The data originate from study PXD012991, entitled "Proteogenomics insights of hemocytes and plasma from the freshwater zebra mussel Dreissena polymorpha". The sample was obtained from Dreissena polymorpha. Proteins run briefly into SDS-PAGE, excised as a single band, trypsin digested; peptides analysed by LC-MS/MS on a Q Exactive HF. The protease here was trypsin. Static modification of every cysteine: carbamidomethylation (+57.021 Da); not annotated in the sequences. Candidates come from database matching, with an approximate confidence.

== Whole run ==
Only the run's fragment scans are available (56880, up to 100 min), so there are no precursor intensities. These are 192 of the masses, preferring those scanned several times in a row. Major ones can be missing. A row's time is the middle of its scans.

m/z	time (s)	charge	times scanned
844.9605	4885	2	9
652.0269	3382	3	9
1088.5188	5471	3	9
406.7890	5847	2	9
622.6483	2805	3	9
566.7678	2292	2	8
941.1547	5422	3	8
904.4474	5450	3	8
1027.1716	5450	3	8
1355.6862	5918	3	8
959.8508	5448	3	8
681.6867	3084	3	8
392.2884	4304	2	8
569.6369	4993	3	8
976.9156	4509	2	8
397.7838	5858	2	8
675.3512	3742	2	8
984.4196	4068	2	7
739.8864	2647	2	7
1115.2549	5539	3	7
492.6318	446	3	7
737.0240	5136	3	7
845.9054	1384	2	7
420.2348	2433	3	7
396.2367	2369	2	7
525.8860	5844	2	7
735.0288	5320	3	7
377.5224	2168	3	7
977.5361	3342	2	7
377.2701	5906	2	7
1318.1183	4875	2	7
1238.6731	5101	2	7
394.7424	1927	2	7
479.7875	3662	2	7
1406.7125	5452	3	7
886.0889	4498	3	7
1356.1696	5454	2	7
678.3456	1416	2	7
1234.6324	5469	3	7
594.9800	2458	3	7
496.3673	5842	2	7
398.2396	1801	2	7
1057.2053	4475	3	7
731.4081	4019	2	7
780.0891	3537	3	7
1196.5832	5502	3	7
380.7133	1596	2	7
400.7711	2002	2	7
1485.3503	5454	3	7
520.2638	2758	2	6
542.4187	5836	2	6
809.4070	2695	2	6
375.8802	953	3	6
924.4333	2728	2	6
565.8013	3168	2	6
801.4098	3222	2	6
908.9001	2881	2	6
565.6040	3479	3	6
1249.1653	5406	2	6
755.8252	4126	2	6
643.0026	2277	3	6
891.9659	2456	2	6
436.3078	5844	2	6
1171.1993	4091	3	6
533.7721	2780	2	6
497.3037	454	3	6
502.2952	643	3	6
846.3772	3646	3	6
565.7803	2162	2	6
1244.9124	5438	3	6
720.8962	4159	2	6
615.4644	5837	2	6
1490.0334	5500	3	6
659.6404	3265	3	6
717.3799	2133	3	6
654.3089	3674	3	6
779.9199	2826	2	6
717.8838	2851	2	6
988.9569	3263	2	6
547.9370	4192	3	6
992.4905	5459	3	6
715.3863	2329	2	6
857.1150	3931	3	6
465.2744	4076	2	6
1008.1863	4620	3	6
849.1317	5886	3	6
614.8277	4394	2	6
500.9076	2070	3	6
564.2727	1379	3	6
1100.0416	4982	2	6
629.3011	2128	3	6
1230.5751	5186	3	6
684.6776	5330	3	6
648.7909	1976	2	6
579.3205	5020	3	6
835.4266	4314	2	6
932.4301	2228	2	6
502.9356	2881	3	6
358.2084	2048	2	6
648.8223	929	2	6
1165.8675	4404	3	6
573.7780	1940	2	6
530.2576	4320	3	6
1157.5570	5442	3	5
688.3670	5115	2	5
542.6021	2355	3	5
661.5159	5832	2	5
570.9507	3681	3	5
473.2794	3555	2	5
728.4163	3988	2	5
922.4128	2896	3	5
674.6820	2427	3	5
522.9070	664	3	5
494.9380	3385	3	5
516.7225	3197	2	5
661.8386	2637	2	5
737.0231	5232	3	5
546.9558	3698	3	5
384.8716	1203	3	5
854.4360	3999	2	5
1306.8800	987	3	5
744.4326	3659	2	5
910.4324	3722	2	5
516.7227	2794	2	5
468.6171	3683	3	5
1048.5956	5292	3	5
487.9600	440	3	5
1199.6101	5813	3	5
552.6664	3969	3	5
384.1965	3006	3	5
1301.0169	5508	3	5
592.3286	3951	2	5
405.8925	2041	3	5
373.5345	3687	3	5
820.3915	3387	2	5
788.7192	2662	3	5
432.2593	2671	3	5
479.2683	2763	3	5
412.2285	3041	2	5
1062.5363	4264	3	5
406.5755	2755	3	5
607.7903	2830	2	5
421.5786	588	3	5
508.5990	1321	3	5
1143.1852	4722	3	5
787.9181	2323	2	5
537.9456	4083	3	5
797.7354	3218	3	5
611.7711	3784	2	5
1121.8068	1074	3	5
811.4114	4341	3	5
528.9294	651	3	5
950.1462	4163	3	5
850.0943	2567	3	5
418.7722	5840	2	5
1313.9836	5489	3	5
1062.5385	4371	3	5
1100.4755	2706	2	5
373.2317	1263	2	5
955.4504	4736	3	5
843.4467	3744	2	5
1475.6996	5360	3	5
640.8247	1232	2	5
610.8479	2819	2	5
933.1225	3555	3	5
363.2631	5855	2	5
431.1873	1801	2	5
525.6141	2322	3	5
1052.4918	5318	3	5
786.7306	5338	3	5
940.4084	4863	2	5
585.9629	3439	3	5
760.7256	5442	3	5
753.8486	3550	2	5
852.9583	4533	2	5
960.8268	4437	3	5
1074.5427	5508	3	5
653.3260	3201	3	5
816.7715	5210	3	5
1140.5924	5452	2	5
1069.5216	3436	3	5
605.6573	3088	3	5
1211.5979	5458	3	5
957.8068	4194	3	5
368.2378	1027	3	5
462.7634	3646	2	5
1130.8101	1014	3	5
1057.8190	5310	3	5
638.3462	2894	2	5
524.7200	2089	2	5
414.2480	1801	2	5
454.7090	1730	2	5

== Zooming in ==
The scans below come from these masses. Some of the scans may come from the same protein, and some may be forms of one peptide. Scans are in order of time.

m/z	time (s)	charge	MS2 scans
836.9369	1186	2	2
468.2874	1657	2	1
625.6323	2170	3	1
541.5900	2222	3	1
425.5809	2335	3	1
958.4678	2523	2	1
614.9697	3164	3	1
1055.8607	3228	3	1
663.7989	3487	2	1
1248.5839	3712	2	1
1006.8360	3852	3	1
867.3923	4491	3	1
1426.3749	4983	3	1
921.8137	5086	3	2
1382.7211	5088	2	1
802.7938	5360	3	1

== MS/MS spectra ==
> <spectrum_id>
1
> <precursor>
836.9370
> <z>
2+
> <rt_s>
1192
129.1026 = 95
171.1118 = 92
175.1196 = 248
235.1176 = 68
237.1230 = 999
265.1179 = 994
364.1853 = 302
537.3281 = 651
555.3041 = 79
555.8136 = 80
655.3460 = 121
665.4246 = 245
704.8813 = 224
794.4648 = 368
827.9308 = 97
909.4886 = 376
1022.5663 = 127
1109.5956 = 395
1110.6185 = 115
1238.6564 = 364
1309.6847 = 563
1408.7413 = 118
Leading candidate: TYVAESLDEKPHKR [0.99]
Interpreted peaks:
ion	m/z
a2	237.1230
b2	265.1179
y4	537.3281
y11	1309.6847
y9	1109.5956
y7	909.4886
y6	794.4648
y10	1238.6564
b3	364.1853
y1	175.1196
y5	665.4246
y12^2+	704.8813
y8	1022.5663
y11^2+	655.3460
y12	1408.7413
precursor-H2O^2+	827.9308
int VA	171.1118
y9^2+	555.3041
int PH	235.1176

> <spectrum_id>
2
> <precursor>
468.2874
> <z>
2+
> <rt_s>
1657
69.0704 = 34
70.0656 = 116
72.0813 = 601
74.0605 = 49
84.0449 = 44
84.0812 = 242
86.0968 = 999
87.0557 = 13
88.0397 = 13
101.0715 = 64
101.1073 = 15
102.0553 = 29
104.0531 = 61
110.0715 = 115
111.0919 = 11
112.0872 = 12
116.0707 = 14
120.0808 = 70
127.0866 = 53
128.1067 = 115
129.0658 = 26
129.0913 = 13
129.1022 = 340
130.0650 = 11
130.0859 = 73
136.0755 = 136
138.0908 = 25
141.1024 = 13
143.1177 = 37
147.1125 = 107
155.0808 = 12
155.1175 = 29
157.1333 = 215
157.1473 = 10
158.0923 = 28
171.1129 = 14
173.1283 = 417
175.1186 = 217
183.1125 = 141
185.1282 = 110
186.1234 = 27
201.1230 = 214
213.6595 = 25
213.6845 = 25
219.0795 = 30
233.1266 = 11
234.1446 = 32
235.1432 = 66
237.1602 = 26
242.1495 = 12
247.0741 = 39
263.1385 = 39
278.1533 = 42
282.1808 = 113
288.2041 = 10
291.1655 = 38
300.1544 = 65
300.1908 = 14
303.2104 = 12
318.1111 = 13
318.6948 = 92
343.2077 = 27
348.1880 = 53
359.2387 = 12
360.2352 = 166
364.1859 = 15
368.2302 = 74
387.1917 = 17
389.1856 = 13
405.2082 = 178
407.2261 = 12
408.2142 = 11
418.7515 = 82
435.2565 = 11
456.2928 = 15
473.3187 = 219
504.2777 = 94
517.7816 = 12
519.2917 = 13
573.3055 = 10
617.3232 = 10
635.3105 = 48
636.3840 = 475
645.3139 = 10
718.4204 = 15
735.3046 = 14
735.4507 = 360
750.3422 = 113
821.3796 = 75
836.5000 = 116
Leading candidate: VTVYLGKR [0.99]
Interpreted peaks:
ion	m/z
Imm-L/I	86.0968
Imm-V	72.0813
y5	636.3840
a2	173.1283
y6	735.4507
Imm-K-NH3	84.0812
y4	473.3187
y1	175.1186
b2	201.1230
y3	360.2352
b2-H2O	183.1125
Imm-Y	136.0755
y7	836.5000
b3-H2O	282.1808
y5^2+	318.6948
y7^2+	418.7515
y6^2+	368.2302
int VY-CO	235.1432
Imm-T	74.0605
int VY	263.1385
int LG-CO	143.1177
y1-NH3	158.0923
int GK	186.1234
y3-NH3	343.2077
y4^2+	237.1602
y4-NH3	456.2928
int TVY	364.1859
Imm-K	101.1073
y6-NH3	718.4204
int LG	171.1129
b3	300.1908
Imm-R-NH3	112.0872
y2	303.2104

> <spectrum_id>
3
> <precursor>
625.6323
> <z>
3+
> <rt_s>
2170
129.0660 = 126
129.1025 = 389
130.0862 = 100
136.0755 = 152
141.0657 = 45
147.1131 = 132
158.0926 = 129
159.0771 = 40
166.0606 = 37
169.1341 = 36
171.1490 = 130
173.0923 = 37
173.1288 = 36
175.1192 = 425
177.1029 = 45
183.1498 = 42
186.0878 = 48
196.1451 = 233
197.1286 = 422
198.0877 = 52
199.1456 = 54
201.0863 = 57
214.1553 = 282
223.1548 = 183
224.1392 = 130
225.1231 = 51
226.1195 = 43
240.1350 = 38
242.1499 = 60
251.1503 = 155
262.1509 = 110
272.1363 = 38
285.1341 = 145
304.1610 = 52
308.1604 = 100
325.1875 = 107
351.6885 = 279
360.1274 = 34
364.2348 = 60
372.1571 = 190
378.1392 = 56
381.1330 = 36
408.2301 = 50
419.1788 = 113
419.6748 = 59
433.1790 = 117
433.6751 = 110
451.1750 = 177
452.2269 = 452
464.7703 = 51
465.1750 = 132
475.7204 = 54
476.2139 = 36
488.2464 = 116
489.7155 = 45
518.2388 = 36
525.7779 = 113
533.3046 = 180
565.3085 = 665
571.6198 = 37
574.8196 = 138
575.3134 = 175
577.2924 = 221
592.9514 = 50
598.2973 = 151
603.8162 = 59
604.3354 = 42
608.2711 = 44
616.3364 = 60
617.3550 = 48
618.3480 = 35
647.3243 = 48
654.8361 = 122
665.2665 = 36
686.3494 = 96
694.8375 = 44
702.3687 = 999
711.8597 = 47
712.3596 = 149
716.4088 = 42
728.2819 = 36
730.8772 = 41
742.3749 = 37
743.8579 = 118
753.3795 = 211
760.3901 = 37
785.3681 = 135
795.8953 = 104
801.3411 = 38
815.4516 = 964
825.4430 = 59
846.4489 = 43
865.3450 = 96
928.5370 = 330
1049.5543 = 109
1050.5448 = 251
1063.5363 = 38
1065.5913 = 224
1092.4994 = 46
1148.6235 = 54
Leading candidate: QLM[Oxidation]NCM[Oxidation]HIIHLYNR [0.99]
Interpreted peaks:
ion	m/z
y5	702.3687
y6	815.4516
y4	565.3085
y3	452.2269
y1	175.1192
y7	928.5370
a2	214.1553
y5^2+	351.6885
y8	1065.5913
b3-NH3	372.1571
int HI-CO	223.1548
y8^2+	533.3046
int HI	251.1503
Imm-Y	136.0755
b7-H2O^2+	465.1750
b2-H2O	224.1392
y1-NH3	158.0926
y11^2+	743.8579
b3-CH4SO	325.1875
int HII	364.2348
b2	242.1499
y7^2+	464.7703
b2-NH3	225.1231
y6^2+	408.2301
y11-CH4SO^2+	711.8597
y2-NH3	272.1363

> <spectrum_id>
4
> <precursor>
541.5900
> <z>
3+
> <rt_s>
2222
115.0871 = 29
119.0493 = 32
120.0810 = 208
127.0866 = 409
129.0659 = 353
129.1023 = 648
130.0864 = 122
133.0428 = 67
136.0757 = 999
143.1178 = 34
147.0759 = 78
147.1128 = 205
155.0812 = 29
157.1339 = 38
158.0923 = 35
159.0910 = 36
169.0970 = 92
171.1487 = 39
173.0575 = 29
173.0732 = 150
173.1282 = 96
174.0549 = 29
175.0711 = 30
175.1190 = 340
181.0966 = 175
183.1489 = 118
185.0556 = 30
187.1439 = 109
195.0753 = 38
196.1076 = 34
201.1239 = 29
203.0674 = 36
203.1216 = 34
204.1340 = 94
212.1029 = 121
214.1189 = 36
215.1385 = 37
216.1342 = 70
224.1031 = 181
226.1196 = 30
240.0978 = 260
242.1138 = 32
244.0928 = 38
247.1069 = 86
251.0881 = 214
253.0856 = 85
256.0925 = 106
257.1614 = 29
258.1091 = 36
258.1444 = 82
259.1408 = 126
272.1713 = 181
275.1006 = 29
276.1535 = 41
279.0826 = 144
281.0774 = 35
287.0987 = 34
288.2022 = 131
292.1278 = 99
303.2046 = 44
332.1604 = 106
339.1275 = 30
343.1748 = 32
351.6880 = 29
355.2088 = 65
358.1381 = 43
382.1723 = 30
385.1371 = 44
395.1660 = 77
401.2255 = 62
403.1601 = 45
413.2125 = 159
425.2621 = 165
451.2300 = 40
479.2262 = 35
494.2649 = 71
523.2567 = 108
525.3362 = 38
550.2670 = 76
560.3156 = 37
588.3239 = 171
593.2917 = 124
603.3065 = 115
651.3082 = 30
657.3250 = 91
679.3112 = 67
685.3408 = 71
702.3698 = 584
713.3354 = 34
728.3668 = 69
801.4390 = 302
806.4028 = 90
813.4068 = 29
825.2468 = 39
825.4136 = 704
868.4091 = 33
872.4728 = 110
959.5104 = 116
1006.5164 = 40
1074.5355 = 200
Leading candidate: EQYQDSAVNYHLR [0.99]
Interpreted peaks:
ion	m/z
Imm-Y	136.0757
y5	702.3698
y1	175.1190
y6	801.4390
b2-H2O	240.0978
y9	1074.5355
y4	588.3239
y3	425.2621
y2	288.2022
y10-NH3^2+	593.2917
y8	959.5104
y7	872.4728
int SAV	258.1444
y5-NH3	685.3408
y6^2+	401.2255
b3-H2O	403.1601
b2	258.1091
y1-NH3	158.0923
y5-NH3^2+	343.1748
y5^2+	351.6880

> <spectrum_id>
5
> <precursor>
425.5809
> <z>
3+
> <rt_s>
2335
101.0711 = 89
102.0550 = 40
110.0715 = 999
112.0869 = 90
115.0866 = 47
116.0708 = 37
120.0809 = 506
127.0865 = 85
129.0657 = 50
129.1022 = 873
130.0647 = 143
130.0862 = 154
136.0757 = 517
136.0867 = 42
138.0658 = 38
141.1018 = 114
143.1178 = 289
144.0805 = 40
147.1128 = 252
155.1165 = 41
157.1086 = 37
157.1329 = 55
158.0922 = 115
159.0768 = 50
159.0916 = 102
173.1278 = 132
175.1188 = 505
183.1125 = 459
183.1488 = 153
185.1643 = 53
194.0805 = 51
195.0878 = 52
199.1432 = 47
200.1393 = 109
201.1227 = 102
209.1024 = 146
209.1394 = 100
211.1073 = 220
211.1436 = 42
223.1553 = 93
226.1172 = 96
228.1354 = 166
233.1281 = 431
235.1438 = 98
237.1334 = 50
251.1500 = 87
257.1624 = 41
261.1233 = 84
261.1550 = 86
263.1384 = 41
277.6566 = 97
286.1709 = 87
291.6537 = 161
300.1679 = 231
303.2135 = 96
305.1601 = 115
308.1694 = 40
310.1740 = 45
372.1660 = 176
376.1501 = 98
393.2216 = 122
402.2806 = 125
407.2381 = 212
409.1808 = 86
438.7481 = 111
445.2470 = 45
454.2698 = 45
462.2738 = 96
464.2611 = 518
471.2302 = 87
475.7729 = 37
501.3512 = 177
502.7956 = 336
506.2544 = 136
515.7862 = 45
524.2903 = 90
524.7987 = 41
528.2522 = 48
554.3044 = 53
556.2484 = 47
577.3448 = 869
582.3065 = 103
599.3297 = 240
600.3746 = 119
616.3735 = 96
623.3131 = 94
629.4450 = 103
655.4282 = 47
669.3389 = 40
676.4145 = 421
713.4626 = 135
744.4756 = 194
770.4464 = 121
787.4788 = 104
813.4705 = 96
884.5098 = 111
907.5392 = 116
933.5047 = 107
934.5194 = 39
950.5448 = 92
Leading candidate: KVYAHVLAAFR [0.90]
Interpreted peaks:
ion	m/z
Imm-H	110.0715
y5	577.3448
y4	464.2611
Imm-Y	136.0757
Imm-F	120.0809
y1	175.1188
y6	676.4145
b5	599.3297
b5^2+	300.1679
y7^2+	407.2381
int YAH	372.1660
b5-NH3^2+	291.6537
int AH	209.1024
y3	393.2216
y1-NH3	158.0922
y2-NH3	305.1601
y8	884.5098
b5-NH3	582.3065
int HV-CO	209.1394
int VY-CO	235.1438
y7	813.4705
b4	462.2738
y9^2+	524.2903
Imm-R-NH3	112.0869
int HV	237.1334
b4-NH3	445.2470
b2-NH3	211.1436
int VY	263.1384
int AHV	308.1694
y1-H2O	157.1086
Likely co-fragmented peptide: GHVDFLVSSANK, 3+, precursor 425.22. Ions: y1 147.1128, b2 195.0878, y2 261.1550, b4 409.1808, y5 506.2544, b5 556.2484, b6 669.3389

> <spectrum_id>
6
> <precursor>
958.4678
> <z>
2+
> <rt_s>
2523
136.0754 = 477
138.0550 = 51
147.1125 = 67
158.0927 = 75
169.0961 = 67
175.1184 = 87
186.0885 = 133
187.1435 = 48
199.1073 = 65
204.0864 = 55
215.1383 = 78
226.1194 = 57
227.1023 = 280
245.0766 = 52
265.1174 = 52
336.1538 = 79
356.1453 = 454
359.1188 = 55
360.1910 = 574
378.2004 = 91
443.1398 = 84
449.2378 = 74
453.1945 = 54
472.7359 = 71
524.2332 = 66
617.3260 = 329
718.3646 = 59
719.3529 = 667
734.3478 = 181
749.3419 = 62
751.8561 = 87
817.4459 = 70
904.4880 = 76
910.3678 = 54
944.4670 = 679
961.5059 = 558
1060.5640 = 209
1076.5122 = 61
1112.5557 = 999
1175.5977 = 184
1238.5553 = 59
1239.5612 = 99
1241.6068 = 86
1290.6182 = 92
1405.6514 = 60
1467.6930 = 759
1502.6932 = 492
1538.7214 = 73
Leading candidate: LTYAPEEPAPQPSAETSK [0.90]
Interpreted peaks:
ion	m/z
y11	1112.5557
y14	1467.6930
y9	944.4670
y7	719.3529
b3-H2O	360.1910
Imm-Y	136.0754
int PEE	356.1453
int PE	227.1023
y14^2+	734.3478
b3	378.2004
y12	1241.6068
int TYA	336.1538
b2	215.1383
b4	449.2378
y15	1538.7214
y9^2+	472.7359
y1	147.1125
int AP	169.0961
int PEEPA	524.2332
int PE-CO	199.1073
int PQ	226.1194
int PEEP	453.1945
int TY	265.1174
a2	187.1435

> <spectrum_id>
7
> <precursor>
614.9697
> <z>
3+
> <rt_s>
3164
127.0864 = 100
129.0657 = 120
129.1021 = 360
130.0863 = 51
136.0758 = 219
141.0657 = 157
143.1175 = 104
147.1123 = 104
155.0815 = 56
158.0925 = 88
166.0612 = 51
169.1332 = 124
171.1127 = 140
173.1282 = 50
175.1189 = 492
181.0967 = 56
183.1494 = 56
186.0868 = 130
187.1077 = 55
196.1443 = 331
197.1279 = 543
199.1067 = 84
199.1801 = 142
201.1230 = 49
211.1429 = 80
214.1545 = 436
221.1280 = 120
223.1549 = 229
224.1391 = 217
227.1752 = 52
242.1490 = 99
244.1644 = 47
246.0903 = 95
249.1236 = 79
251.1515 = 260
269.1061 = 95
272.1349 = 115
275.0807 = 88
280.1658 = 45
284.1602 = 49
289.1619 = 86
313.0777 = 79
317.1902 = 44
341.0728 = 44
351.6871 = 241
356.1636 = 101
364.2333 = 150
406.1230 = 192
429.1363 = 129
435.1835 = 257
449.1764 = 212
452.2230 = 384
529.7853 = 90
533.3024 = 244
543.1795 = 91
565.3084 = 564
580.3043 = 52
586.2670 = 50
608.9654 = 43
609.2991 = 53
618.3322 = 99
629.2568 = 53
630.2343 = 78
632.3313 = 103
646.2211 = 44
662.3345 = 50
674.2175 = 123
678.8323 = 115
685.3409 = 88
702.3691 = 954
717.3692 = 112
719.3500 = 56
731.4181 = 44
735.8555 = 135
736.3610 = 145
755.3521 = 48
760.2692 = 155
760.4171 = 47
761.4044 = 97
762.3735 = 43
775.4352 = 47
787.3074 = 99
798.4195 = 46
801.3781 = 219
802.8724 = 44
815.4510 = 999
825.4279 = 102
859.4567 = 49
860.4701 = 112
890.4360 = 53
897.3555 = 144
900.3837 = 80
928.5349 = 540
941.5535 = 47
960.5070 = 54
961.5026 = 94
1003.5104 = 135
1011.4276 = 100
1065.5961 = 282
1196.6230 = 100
Compared with scan 3, this peptide measures about 31.99 Da lighter. Shared peaks include that scan's y3, y4, y5, y5^2+, y6, y7, y8 and y8^2+.
Leading candidate: QLMNCMHIIHLYNR [0.99]
Interpreted peaks:
ion	m/z
y6	815.4510
y5	702.3691
y4	565.3084
y7	928.5349
y1	175.1189
a2	214.1545
y3	452.2230
y8	1065.5961
int HI	251.1515
y8^2+	533.3024
y5^2+	351.6871
int HI-CO	223.1549
Imm-Y	136.0758
y12^2+	801.3781
b2-H2O	224.1391
b7-H2O^2+	449.1764
int MNC	406.1230
int HII	364.2333
y11^2+ iso1	736.3610
b7-H2O	897.3555
int II-CO	199.1801
y11^2+	735.8555
int CMH	429.1363
y10^2+	678.8323
y2-NH3	272.1349
b3-NH3	356.1636
b8-NH3	1011.4276
y9	1196.6230
b2	242.1490
int MH	269.1061
int MN	246.0903
int NCMH	543.1795
y1-NH3	158.0925
int NC	275.0807
y5-NH3	685.3409
y2	289.1619
b5-NH3	630.2343
b5-H2O	629.2568
precursor-NH3^3+	609.2991
int II	227.1752
y6-NH3	798.4195
precursor-H2O^3+	608.9654

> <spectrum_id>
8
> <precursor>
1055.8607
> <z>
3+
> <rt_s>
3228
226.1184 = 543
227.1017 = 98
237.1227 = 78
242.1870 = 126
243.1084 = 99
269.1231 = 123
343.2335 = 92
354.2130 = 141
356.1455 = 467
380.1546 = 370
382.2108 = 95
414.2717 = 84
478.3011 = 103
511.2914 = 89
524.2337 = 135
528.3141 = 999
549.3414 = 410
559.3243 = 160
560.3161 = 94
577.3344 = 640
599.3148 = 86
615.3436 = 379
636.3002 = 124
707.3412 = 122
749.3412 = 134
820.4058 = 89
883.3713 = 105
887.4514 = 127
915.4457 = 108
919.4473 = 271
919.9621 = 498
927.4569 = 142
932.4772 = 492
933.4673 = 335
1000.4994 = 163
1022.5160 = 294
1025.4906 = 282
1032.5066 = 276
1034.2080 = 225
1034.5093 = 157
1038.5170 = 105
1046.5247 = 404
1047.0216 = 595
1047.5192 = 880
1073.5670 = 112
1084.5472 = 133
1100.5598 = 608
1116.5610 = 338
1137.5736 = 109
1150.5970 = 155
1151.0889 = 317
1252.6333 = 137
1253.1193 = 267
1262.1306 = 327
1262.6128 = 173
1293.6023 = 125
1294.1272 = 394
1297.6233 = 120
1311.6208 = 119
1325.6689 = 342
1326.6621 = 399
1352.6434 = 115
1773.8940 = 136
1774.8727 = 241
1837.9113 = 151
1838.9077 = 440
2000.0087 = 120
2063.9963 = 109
Leading candidate: KLTYAPEEPAPQ[Deamidated]PSAETSKDFM[Oxidation]ISPGNIK via the M+2 peak [0.90]
Interpreted peaks:
ion	m/z
y5	528.3141
b5	577.3344
b10	1100.5598
b8	932.4772
int PEE	356.1455
y17 iso1	1838.9077
a5	549.3414
b12	1326.6621
y24^2+	1294.1272
y6	615.3436
y21^2+	1116.5610
y9	1022.5160
y19^2+	1032.5066
y17^2+	919.4473
y19-CH4SO^2+	1000.4994
b5-H2O	559.3243
y17	1837.9113
int PEEPA	524.2337
y21-CH4SO^2+	1084.5472
y17-CH4SO^2+	887.4514
b2	242.1870
int PGN	269.1231
y19-CH4SO	2000.0087
y10-CH4SO	1073.5670
y10	1137.5736
y19	2063.9963
b8-NH3	915.4457
int PGNI	382.2108
b5-NH3	560.3161
b3	343.2335
y5-NH3	511.2914
b11^2+	599.3148

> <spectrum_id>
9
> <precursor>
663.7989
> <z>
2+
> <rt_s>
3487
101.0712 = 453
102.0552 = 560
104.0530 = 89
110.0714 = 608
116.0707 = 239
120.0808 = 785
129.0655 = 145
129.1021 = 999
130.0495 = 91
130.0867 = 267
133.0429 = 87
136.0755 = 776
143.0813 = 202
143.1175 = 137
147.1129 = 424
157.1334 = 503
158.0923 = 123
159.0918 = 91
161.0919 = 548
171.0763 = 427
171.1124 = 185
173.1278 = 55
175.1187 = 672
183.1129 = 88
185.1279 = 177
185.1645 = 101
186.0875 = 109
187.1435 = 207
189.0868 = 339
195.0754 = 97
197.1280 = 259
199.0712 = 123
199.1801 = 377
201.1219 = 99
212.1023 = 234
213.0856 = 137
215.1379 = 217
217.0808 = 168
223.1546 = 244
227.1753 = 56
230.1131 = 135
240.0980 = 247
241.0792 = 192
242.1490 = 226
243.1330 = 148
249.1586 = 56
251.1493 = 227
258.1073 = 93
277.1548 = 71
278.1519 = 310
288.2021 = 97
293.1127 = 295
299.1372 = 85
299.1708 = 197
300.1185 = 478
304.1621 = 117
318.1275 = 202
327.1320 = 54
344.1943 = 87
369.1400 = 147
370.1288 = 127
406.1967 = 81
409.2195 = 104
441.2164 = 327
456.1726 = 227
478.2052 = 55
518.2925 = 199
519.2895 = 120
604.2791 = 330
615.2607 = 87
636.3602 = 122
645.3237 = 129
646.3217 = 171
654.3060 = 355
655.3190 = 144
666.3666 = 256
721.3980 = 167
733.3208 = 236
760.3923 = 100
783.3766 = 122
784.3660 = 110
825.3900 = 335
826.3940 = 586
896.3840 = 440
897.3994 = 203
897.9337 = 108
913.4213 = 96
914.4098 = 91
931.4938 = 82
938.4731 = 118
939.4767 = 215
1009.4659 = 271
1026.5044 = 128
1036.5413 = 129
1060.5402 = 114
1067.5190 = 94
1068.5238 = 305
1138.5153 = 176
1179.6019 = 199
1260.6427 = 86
Leading candidate: TSELYEYYMK [0.99]
Interpreted peaks:
ion	m/z
y1-H2O	129.1021
Imm-Y	136.0755
Imm-E	102.0552
a2	161.0919
b3-H2O	300.1185
y6	896.3840
b2-H2O	171.0763
y1	147.1129
b2	189.0868
y4	604.2791
y3	441.2164
y2	278.1519
y7	1009.4659
y1-NH3	130.0867
y5	733.3208
int YEY	456.1726
b3	318.1275
y8	1138.5153
Imm-M	104.0530
int ELY	406.1967

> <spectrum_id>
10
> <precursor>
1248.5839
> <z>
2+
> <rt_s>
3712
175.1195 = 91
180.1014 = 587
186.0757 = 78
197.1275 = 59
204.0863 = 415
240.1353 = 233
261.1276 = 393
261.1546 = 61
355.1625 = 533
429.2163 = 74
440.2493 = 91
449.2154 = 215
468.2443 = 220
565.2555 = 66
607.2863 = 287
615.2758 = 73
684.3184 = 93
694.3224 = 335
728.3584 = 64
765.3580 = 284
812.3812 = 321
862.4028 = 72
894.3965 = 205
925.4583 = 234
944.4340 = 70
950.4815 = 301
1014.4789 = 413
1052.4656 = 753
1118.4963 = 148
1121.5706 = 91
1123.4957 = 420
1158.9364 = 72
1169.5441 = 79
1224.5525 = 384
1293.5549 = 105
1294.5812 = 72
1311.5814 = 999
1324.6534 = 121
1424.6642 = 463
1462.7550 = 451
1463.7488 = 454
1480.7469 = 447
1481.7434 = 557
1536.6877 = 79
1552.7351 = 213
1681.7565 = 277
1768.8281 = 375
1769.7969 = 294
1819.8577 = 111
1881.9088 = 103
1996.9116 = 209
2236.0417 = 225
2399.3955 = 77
Leading candidate: IM[Oxidation]PAADLSEQISTAGTEASGTGNMK [0.99]
Interpreted peaks:
ion	m/z
y14	1311.5814
y11	1052.4656
int PAAD	355.1625
y15	1424.6642
y12	1123.4957
b2	261.1276
y13	1224.5525
y18	1768.8281
y7	694.3224
y6	607.2863
y8	765.3580
y17	1681.7565
int PAA	240.1353
y23	2236.0417
int PAADL	468.2443
y4	449.2154
y16	1552.7351
y20	1996.9116
y9	894.3965
y14-H2O	1293.5549
y19	1881.9088
b4	429.2163
b6	615.2758
y14-NH3	1294.5812
b9	944.4340
b7	728.3584
b2-CH4SO	197.1275

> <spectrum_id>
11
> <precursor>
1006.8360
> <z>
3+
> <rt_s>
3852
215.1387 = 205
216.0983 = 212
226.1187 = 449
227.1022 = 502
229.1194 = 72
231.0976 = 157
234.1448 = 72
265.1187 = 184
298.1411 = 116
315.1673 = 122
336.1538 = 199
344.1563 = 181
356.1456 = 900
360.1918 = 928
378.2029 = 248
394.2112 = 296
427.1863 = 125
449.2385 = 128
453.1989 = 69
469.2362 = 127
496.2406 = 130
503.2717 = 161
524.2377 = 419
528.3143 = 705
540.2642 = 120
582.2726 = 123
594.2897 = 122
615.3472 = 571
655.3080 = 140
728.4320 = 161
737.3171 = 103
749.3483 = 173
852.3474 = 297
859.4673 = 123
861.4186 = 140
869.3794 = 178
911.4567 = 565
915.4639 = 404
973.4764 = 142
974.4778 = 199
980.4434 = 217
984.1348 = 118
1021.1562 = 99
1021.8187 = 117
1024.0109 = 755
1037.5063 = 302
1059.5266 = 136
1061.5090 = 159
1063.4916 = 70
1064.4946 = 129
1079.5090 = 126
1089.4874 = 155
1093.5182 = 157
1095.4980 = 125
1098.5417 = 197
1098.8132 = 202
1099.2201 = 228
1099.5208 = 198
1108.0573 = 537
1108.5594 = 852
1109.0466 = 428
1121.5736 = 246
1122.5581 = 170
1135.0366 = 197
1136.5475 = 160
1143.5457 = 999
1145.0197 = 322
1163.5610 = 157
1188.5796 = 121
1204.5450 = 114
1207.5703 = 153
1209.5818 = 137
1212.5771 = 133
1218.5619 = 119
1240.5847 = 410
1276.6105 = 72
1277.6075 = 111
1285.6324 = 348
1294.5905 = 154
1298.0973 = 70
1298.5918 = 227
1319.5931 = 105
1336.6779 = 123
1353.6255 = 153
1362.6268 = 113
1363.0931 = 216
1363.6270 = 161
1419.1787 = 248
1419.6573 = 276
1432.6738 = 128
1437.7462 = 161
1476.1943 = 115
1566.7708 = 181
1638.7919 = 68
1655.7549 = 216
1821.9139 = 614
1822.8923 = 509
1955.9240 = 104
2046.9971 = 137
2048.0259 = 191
Against scan 6, this peptide measures about 1102.57 Da heavier. Shared peaks include scan 6's b2, b3 and b4. Moved by the same mass, divided by the ion's charge: scan 6's y7 to 1821.9139 (y17 here), y9 to 2046.9971 (y19 here), y9^2+ to 1024.0109 (y19^2+ here), y14^2+ to 1285.6324 (y24^2+ here).
Leading candidate: LTYAPEEPAPQPSAETSKDFMISPGNIK [0.90]
Interpreted peaks:
ion	m/z
b3-H2O	360.1918
int PEE	356.1456
y21^2+ iso1	1108.5594
y19^2+	1024.0109
y5	528.3143
y17	1821.9139
y6	615.3472
y17^2+	911.4567
y21^2+	1108.0573
int PEEPA	524.2377
y24^2+	1285.6324
int PAPQ	394.2112
b3	378.2029
y10	1121.5736
b2	215.1387
int TYA	336.1538
y14	1566.7708
b13-H2O	1363.6270
y7	728.4320
y13	1437.7462
y22-H2O^2+	1163.5610
b24^2+	1294.5905
y19	2046.9971
y20^2+	1059.5266
b4	449.2385
y8	859.4673
y12	1336.6779
int APE	298.1411
b12-NH3	1277.6075
b12-H2O	1276.6105
int PEEP	453.1989

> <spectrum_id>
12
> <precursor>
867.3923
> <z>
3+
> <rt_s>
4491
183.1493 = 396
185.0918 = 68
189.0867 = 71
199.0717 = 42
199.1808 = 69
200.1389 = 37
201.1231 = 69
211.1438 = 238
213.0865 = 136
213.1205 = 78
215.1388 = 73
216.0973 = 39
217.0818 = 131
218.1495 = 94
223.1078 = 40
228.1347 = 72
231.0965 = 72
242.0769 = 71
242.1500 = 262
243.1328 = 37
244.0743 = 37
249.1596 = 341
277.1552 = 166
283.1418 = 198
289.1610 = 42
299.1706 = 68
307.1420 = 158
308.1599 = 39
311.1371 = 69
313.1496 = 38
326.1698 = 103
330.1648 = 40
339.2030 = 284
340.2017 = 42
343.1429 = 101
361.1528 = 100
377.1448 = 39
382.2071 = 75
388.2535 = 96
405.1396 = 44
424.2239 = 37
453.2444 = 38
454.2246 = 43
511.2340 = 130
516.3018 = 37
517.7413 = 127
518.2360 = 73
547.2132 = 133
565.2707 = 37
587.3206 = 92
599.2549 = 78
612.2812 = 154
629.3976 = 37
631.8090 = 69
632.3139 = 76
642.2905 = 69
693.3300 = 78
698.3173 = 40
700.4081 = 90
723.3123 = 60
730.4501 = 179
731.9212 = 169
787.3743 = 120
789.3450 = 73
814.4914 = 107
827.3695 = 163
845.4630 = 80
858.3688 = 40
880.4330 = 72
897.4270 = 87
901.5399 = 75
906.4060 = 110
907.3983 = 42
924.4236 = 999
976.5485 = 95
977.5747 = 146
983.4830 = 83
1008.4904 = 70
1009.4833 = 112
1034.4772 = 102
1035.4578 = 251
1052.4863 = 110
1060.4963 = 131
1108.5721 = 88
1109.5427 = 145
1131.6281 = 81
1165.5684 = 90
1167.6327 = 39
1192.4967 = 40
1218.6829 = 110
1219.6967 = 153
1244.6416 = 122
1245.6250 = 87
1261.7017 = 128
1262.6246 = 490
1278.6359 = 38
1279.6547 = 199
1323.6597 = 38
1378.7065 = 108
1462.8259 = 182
Leading candidate: CTVADLESEEGFPIQPSQTGFCK [0.99]
Interpreted peaks:
ion	m/z
y8	924.4236
y11	1262.6246
int PIQ	339.2030
y9-NH3	1035.4578
y7	827.3695
y2	307.1420
y5	612.2812
b5	547.2132
y4	511.2340
y9-H2O^2+	517.7413
y9	1052.4863
y16^2+	906.4060
y9-H2O	1034.4772
b3-H2O	343.1429
b3	361.1528
y10	1165.5684
y11^2+ iso1	632.3139
b7	789.3450
y9-NH3^2+	518.2360
b6-H2O	642.2905
y11^2+	631.8090
y6-NH3	723.3123
y8-NH3	907.3983
b8-H2O	858.3688
int LES	330.1648
int QPS	313.1496
b2-H2O	244.0743

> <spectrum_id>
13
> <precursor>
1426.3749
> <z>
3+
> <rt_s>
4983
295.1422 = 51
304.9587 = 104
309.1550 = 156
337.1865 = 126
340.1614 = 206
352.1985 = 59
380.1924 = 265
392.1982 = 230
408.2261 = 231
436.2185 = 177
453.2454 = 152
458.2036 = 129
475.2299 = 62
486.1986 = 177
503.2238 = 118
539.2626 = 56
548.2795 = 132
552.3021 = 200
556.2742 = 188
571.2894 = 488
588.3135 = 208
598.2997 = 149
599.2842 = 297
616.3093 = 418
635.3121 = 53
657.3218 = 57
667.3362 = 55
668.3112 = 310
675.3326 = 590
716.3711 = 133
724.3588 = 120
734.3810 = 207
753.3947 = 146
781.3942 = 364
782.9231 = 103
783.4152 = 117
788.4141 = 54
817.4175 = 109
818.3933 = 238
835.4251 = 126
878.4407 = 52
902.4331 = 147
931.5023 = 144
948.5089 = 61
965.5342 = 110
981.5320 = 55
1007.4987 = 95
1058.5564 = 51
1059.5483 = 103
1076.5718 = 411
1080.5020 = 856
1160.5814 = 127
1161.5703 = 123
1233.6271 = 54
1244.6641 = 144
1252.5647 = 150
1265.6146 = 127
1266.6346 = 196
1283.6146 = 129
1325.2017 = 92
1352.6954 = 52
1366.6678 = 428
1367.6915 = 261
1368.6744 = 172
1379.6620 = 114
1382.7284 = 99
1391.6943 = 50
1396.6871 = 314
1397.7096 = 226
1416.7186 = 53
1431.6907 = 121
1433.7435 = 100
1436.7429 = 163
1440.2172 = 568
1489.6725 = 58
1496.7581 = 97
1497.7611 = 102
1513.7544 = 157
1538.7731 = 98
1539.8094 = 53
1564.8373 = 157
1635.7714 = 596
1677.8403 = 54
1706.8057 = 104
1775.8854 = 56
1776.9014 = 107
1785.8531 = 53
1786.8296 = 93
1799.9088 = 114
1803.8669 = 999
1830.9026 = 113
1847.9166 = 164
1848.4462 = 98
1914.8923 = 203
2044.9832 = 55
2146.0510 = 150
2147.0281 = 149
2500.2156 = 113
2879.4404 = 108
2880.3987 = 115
Leading candidate: LGPNAYPFFFELPPNAPASVTLQPAPGDTGKPCGVDYELK via the M+2 peak [0.90]
Interpreted peaks:
ion	m/z
y17	1803.8669
y9	1080.5020
y15	1635.7714
y12-NH3^2+	675.3326
y28^2+	1440.2172
y12	1366.6678
b6	616.3093
int PFFFEL	781.3942
b12	1396.6871
int PFFFE	668.3112
b6-NH3	599.2842
int PPNA	380.1924
y15^2+	818.3933
int PFF	392.1982
a6	588.3135
int GPNA	340.1614
y18-NH3	1914.8923
y4	552.3021
int PGDTGK	556.2742
b5-NH3	436.2185
int PPN	309.1550
b5	453.2454
y20	2146.0510
b6-H2O	598.2997
y17^2+	902.4331
int PPNAPA	548.2795
b11	1283.6146
y11	1265.6146
y28-NH3^2+	1431.6907
b12-NH3	1379.6620
y24	2500.2156
y28	2879.4404
b16 iso1	1776.9014
y16	1706.8057
y29^2+	1496.7581
b9	1007.4987
y17-NH3	1786.8296
int PFFF	539.2626
b16	1775.8854
y19	2044.9832
y5	667.3362
y17-H2O	1785.8531
int FF	295.1422
y27^2+	1391.6943

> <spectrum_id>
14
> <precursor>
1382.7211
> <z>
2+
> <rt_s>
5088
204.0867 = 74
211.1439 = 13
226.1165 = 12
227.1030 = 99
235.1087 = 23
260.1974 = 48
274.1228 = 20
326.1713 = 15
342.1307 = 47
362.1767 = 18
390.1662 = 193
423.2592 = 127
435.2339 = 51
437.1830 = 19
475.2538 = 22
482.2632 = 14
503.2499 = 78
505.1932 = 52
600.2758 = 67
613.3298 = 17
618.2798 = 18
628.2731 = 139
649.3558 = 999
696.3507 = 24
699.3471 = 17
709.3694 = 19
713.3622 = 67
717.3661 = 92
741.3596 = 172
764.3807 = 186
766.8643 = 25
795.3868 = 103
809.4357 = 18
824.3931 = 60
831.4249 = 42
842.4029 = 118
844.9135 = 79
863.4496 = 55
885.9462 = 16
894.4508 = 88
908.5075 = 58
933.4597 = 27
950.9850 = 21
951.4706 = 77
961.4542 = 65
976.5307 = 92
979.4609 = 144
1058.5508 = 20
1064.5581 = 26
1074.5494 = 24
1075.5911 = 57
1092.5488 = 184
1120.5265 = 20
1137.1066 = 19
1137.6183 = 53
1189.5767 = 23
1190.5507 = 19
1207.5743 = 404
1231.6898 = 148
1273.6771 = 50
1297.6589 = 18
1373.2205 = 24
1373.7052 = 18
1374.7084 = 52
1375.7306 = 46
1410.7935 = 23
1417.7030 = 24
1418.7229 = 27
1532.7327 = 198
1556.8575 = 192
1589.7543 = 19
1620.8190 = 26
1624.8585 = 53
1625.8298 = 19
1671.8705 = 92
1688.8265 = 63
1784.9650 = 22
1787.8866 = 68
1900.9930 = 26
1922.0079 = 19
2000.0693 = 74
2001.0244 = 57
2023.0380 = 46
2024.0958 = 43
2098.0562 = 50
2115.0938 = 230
Leading candidate: DFIDHLTHIDPIDGVVLVDPEYLK via the M+1 peak [0.99]
Interpreted peaks:
ion	m/z
y5	649.3558
b10	1207.5743
b19	2115.0938
b13	1532.7327
int PEY	390.1662
y14	1556.8575
y6	764.3807
b9	1092.5488
b6	741.3596
y11	1231.6898
b8	979.4609
b5	628.2731
y3	423.2592
b7	842.4029
b14^2+	795.3868
int PE	227.1030
y8	976.5307
y15	1671.8705
b16^2+	894.4508
b15^2+	844.9135
int PEYL	503.2499
a8	951.4706
b18	2000.0693
b16	1787.8866
a5	600.2758
a6	713.3622
b8-H2O	961.4542
b15	1688.8265
b7-H2O	824.3931
y9	1075.5911
y7	863.4496
y20^2+ iso1	1137.6183
int DPEY	505.1932
y2	260.1974
int DPE	342.1307
y18	2023.0380
b17	1900.9930
b13^2+	766.8643
b9-H2O	1074.5494
precursor-H2O^2+	1373.2205
b12	1417.7030
a2	235.1087
b10-H2O	1189.5767
y16	1784.9650
b17^2+	950.9850
b12^2+	709.3694
y17	1922.0079
y20^2+	1137.1066
b14	1589.7543
precursor-NH3^2+	1373.7052
int IDP	326.1713
int PIDGV	482.2632
int PI	211.1439

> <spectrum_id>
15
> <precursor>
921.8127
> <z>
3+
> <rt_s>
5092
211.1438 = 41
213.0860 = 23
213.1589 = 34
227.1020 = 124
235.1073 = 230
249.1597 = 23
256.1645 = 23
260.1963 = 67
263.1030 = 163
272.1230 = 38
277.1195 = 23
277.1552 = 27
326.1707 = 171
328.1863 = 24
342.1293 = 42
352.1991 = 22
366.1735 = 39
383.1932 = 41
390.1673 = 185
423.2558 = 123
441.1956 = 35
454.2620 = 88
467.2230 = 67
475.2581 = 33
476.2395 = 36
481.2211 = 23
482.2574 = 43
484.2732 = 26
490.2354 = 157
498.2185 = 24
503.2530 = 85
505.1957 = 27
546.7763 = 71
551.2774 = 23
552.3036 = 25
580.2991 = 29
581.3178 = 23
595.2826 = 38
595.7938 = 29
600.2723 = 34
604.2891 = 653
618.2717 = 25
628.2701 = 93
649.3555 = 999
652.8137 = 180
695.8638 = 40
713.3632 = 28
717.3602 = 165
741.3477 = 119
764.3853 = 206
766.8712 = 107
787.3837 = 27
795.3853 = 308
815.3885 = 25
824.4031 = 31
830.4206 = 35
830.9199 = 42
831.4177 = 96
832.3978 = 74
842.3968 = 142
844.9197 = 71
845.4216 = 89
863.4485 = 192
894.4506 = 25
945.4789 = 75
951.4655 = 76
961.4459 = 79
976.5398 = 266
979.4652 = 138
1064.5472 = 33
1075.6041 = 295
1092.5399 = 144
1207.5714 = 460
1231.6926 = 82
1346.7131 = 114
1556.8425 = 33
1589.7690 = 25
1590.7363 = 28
Leading candidate: DFIDHLTHIDPIDGVVLVDPEYLK [0.99]
Interpreted peaks:
ion	m/z
y5	649.3555
b10^2+	604.2891
b10	1207.5714
b14^2+	795.3853
y9	1075.6041
y8	976.5398
a2	235.1073
y6	764.3853
y7	863.4485
int PEY	390.1673
b11^2+	652.8137
int IDP	326.1707
b2	263.1030
b8^2+	490.2354
b9	1092.5399
b7	842.3968
b8	979.4652
int PE	227.1020
y3	423.2558
b6	741.3477
y12	1346.7131
b13^2+	766.8712
b5	628.2701
b15^2+ iso1	845.4216
int PEYL	503.2530
y11	1231.6926
b8-H2O	961.4459
a8	951.4655
b15^2+	844.9197
b9^2+	546.7763
y2	260.1963
int DHLT	467.2230
int PIDGV	482.2574
int DPE	342.1293
int PI	211.1438
int PIDG	383.1932
int IDH	366.1735
b10-H2O^2+	595.2826
int DGV	272.1230
int DPID	441.1956
a5	600.2723
int VL	213.1589
a9	1064.5472
y14	1556.8425
b7-H2O	824.4031
a6	713.3632
int YL	277.1552
int DPEY	505.1957
b16^2+	894.4506
b14	1589.7690
y4	552.3036
int LVD	328.1863
b8-H2O^2+	481.2211
int GVV	256.1645
int DP	213.0860
int YL-CO	249.1597
int HLT	352.1991

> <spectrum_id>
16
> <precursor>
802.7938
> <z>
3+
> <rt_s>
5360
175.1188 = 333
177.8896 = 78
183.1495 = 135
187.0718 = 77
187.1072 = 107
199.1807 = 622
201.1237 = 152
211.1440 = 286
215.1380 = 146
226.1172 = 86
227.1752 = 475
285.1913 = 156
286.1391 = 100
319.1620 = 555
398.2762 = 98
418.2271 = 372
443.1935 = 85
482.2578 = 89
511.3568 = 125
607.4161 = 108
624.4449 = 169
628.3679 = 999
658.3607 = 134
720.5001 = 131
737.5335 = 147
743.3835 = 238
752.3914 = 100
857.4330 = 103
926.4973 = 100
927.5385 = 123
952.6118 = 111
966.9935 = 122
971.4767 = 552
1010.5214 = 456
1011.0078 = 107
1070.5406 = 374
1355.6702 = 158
Leading candidate: LIIK[Carbamyl]LINTVADVVNNDPIVGDK [0.90]
Interpreted peaks:
ion	m/z
y6	628.3679
a2	199.1807
y3	319.1620
y9	971.4767
b2	227.1752
y10	1070.5406
y4	418.2271
int PI	211.1440
y7	743.3835
b5	624.4449
y13	1355.6702
int IK[Carbamyl]	285.1913
int TV	201.1237
b6	737.5335
int PI-CO	183.1495
b6-NH3	720.5001
b4	511.3568
b8	952.6118
b5-NH3	607.4161
y8	857.4330
int VAD	286.1391
int IIK[Carbamyl]	398.2762
int PIVGD	482.2578
int AD	187.0718

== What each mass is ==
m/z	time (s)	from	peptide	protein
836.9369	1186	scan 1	TYVAESLDEKPHKR	Arrestin C-terminal-like domain-containing protein (A0A9D4FWQ1)
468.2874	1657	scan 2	VTVYLGKR	Arrestin C-terminal-like domain-containing protein (A0A9D4FWQ1)
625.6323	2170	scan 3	QLM[Oxidation]NCM[Oxidation]HIIHLYNR	Alpha-1,4 glucan phosphorylase (A0A9D4KVJ3)
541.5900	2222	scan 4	EQYQDSAVNYHLR	NADH dehydrogenase [ubiquinone] 1 beta subcomplex subunit 10 (A0A9D4RBX6)
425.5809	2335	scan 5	KVYAHVLAAFR	Arrestin C-terminal-like domain-containing protein (A0A9D4FWQ1)
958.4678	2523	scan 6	LTYAPEEPAPQPSAETSK	Arrestin C-terminal-like domain-containing protein (A0A9D4FWQ1)
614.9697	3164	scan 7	QLMNCMHIIHLYNR	Alpha-1,4 glucan phosphorylase (A0A9D4KVJ3)
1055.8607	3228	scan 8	KLTYAPEEPAPQ[Deamidated]PSAETSKDFM[Oxidation]ISPGNIK via the M+2 peak	Arrestin C-terminal-like domain-containing protein (A0A9D4FWQ1)
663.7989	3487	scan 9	TSELYEYYMK	NADH dehydrogenase [ubiquinone] 1 beta subcomplex subunit 10 (A0A9D4RBX6)
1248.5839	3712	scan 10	IM[Oxidation]PAADLSEQISTAGTEASGTGNMK	Alpha-1,4 glucan phosphorylase (A0A9D4KVJ3)
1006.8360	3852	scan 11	LTYAPEEPAPQPSAETSKDFMISPGNIK	Arrestin C-terminal-like domain-containing protein (A0A9D4FWQ1)
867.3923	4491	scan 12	CTVADLESEEGFPIQPSQTGFCK	Arrestin C-terminal-like domain-containing protein (A0A9D4FWQ1)
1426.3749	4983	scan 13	LGPNAYPFFFELPPNAPASVTLQPAPGDTGKPCGVDYELK via the M+2 peak	Arrestin C-terminal-like domain-containing protein (A0A9D4FWQ1)
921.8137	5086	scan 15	DFIDHLTHIDPIDGVVLVDPEYLK	Arrestin C-terminal-like domain-containing protein (A0A9D4FWQ1)
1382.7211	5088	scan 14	DFIDHLTHIDPIDGVVLVDPEYLK via the M+1 peak	Arrestin C-terminal-like domain-containing protein (A0A9D4FWQ1)
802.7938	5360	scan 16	LIIK[Carbamyl]LINTVADVVNNDPIVGDK	Alpha-1,4 glucan phosphorylase (A0A9D4KVJ3)

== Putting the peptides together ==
- Scans 1, 2, 5, 6, 8, 11, 12, 13, 14 and 15: 9 peptides of Arrestin C-terminal-like domain-containing protein (DPMN_134151, A0A9D4FWQ1). These scans cover residues 20-51, 54-64, 110-163, 172-200 and 253-275 of its 419 residues.
- Scans 3, 7, 10 and 16: 3 peptides of Alpha-1,4 glucan phosphorylase (DPMN_089212, A0A9D4KVJ3). These scans cover residues 580-593, 622-643 and 660-684 of its 773 residues.
- Scans 4 and 9: 2 peptides of NADH dehydrogenase [ubiquinone] 1 beta subcomplex subunit 10 (DPMN_024035, A0A9D4RBX6). These scans cover residues 114-126 and 133-142 of its 165 residues.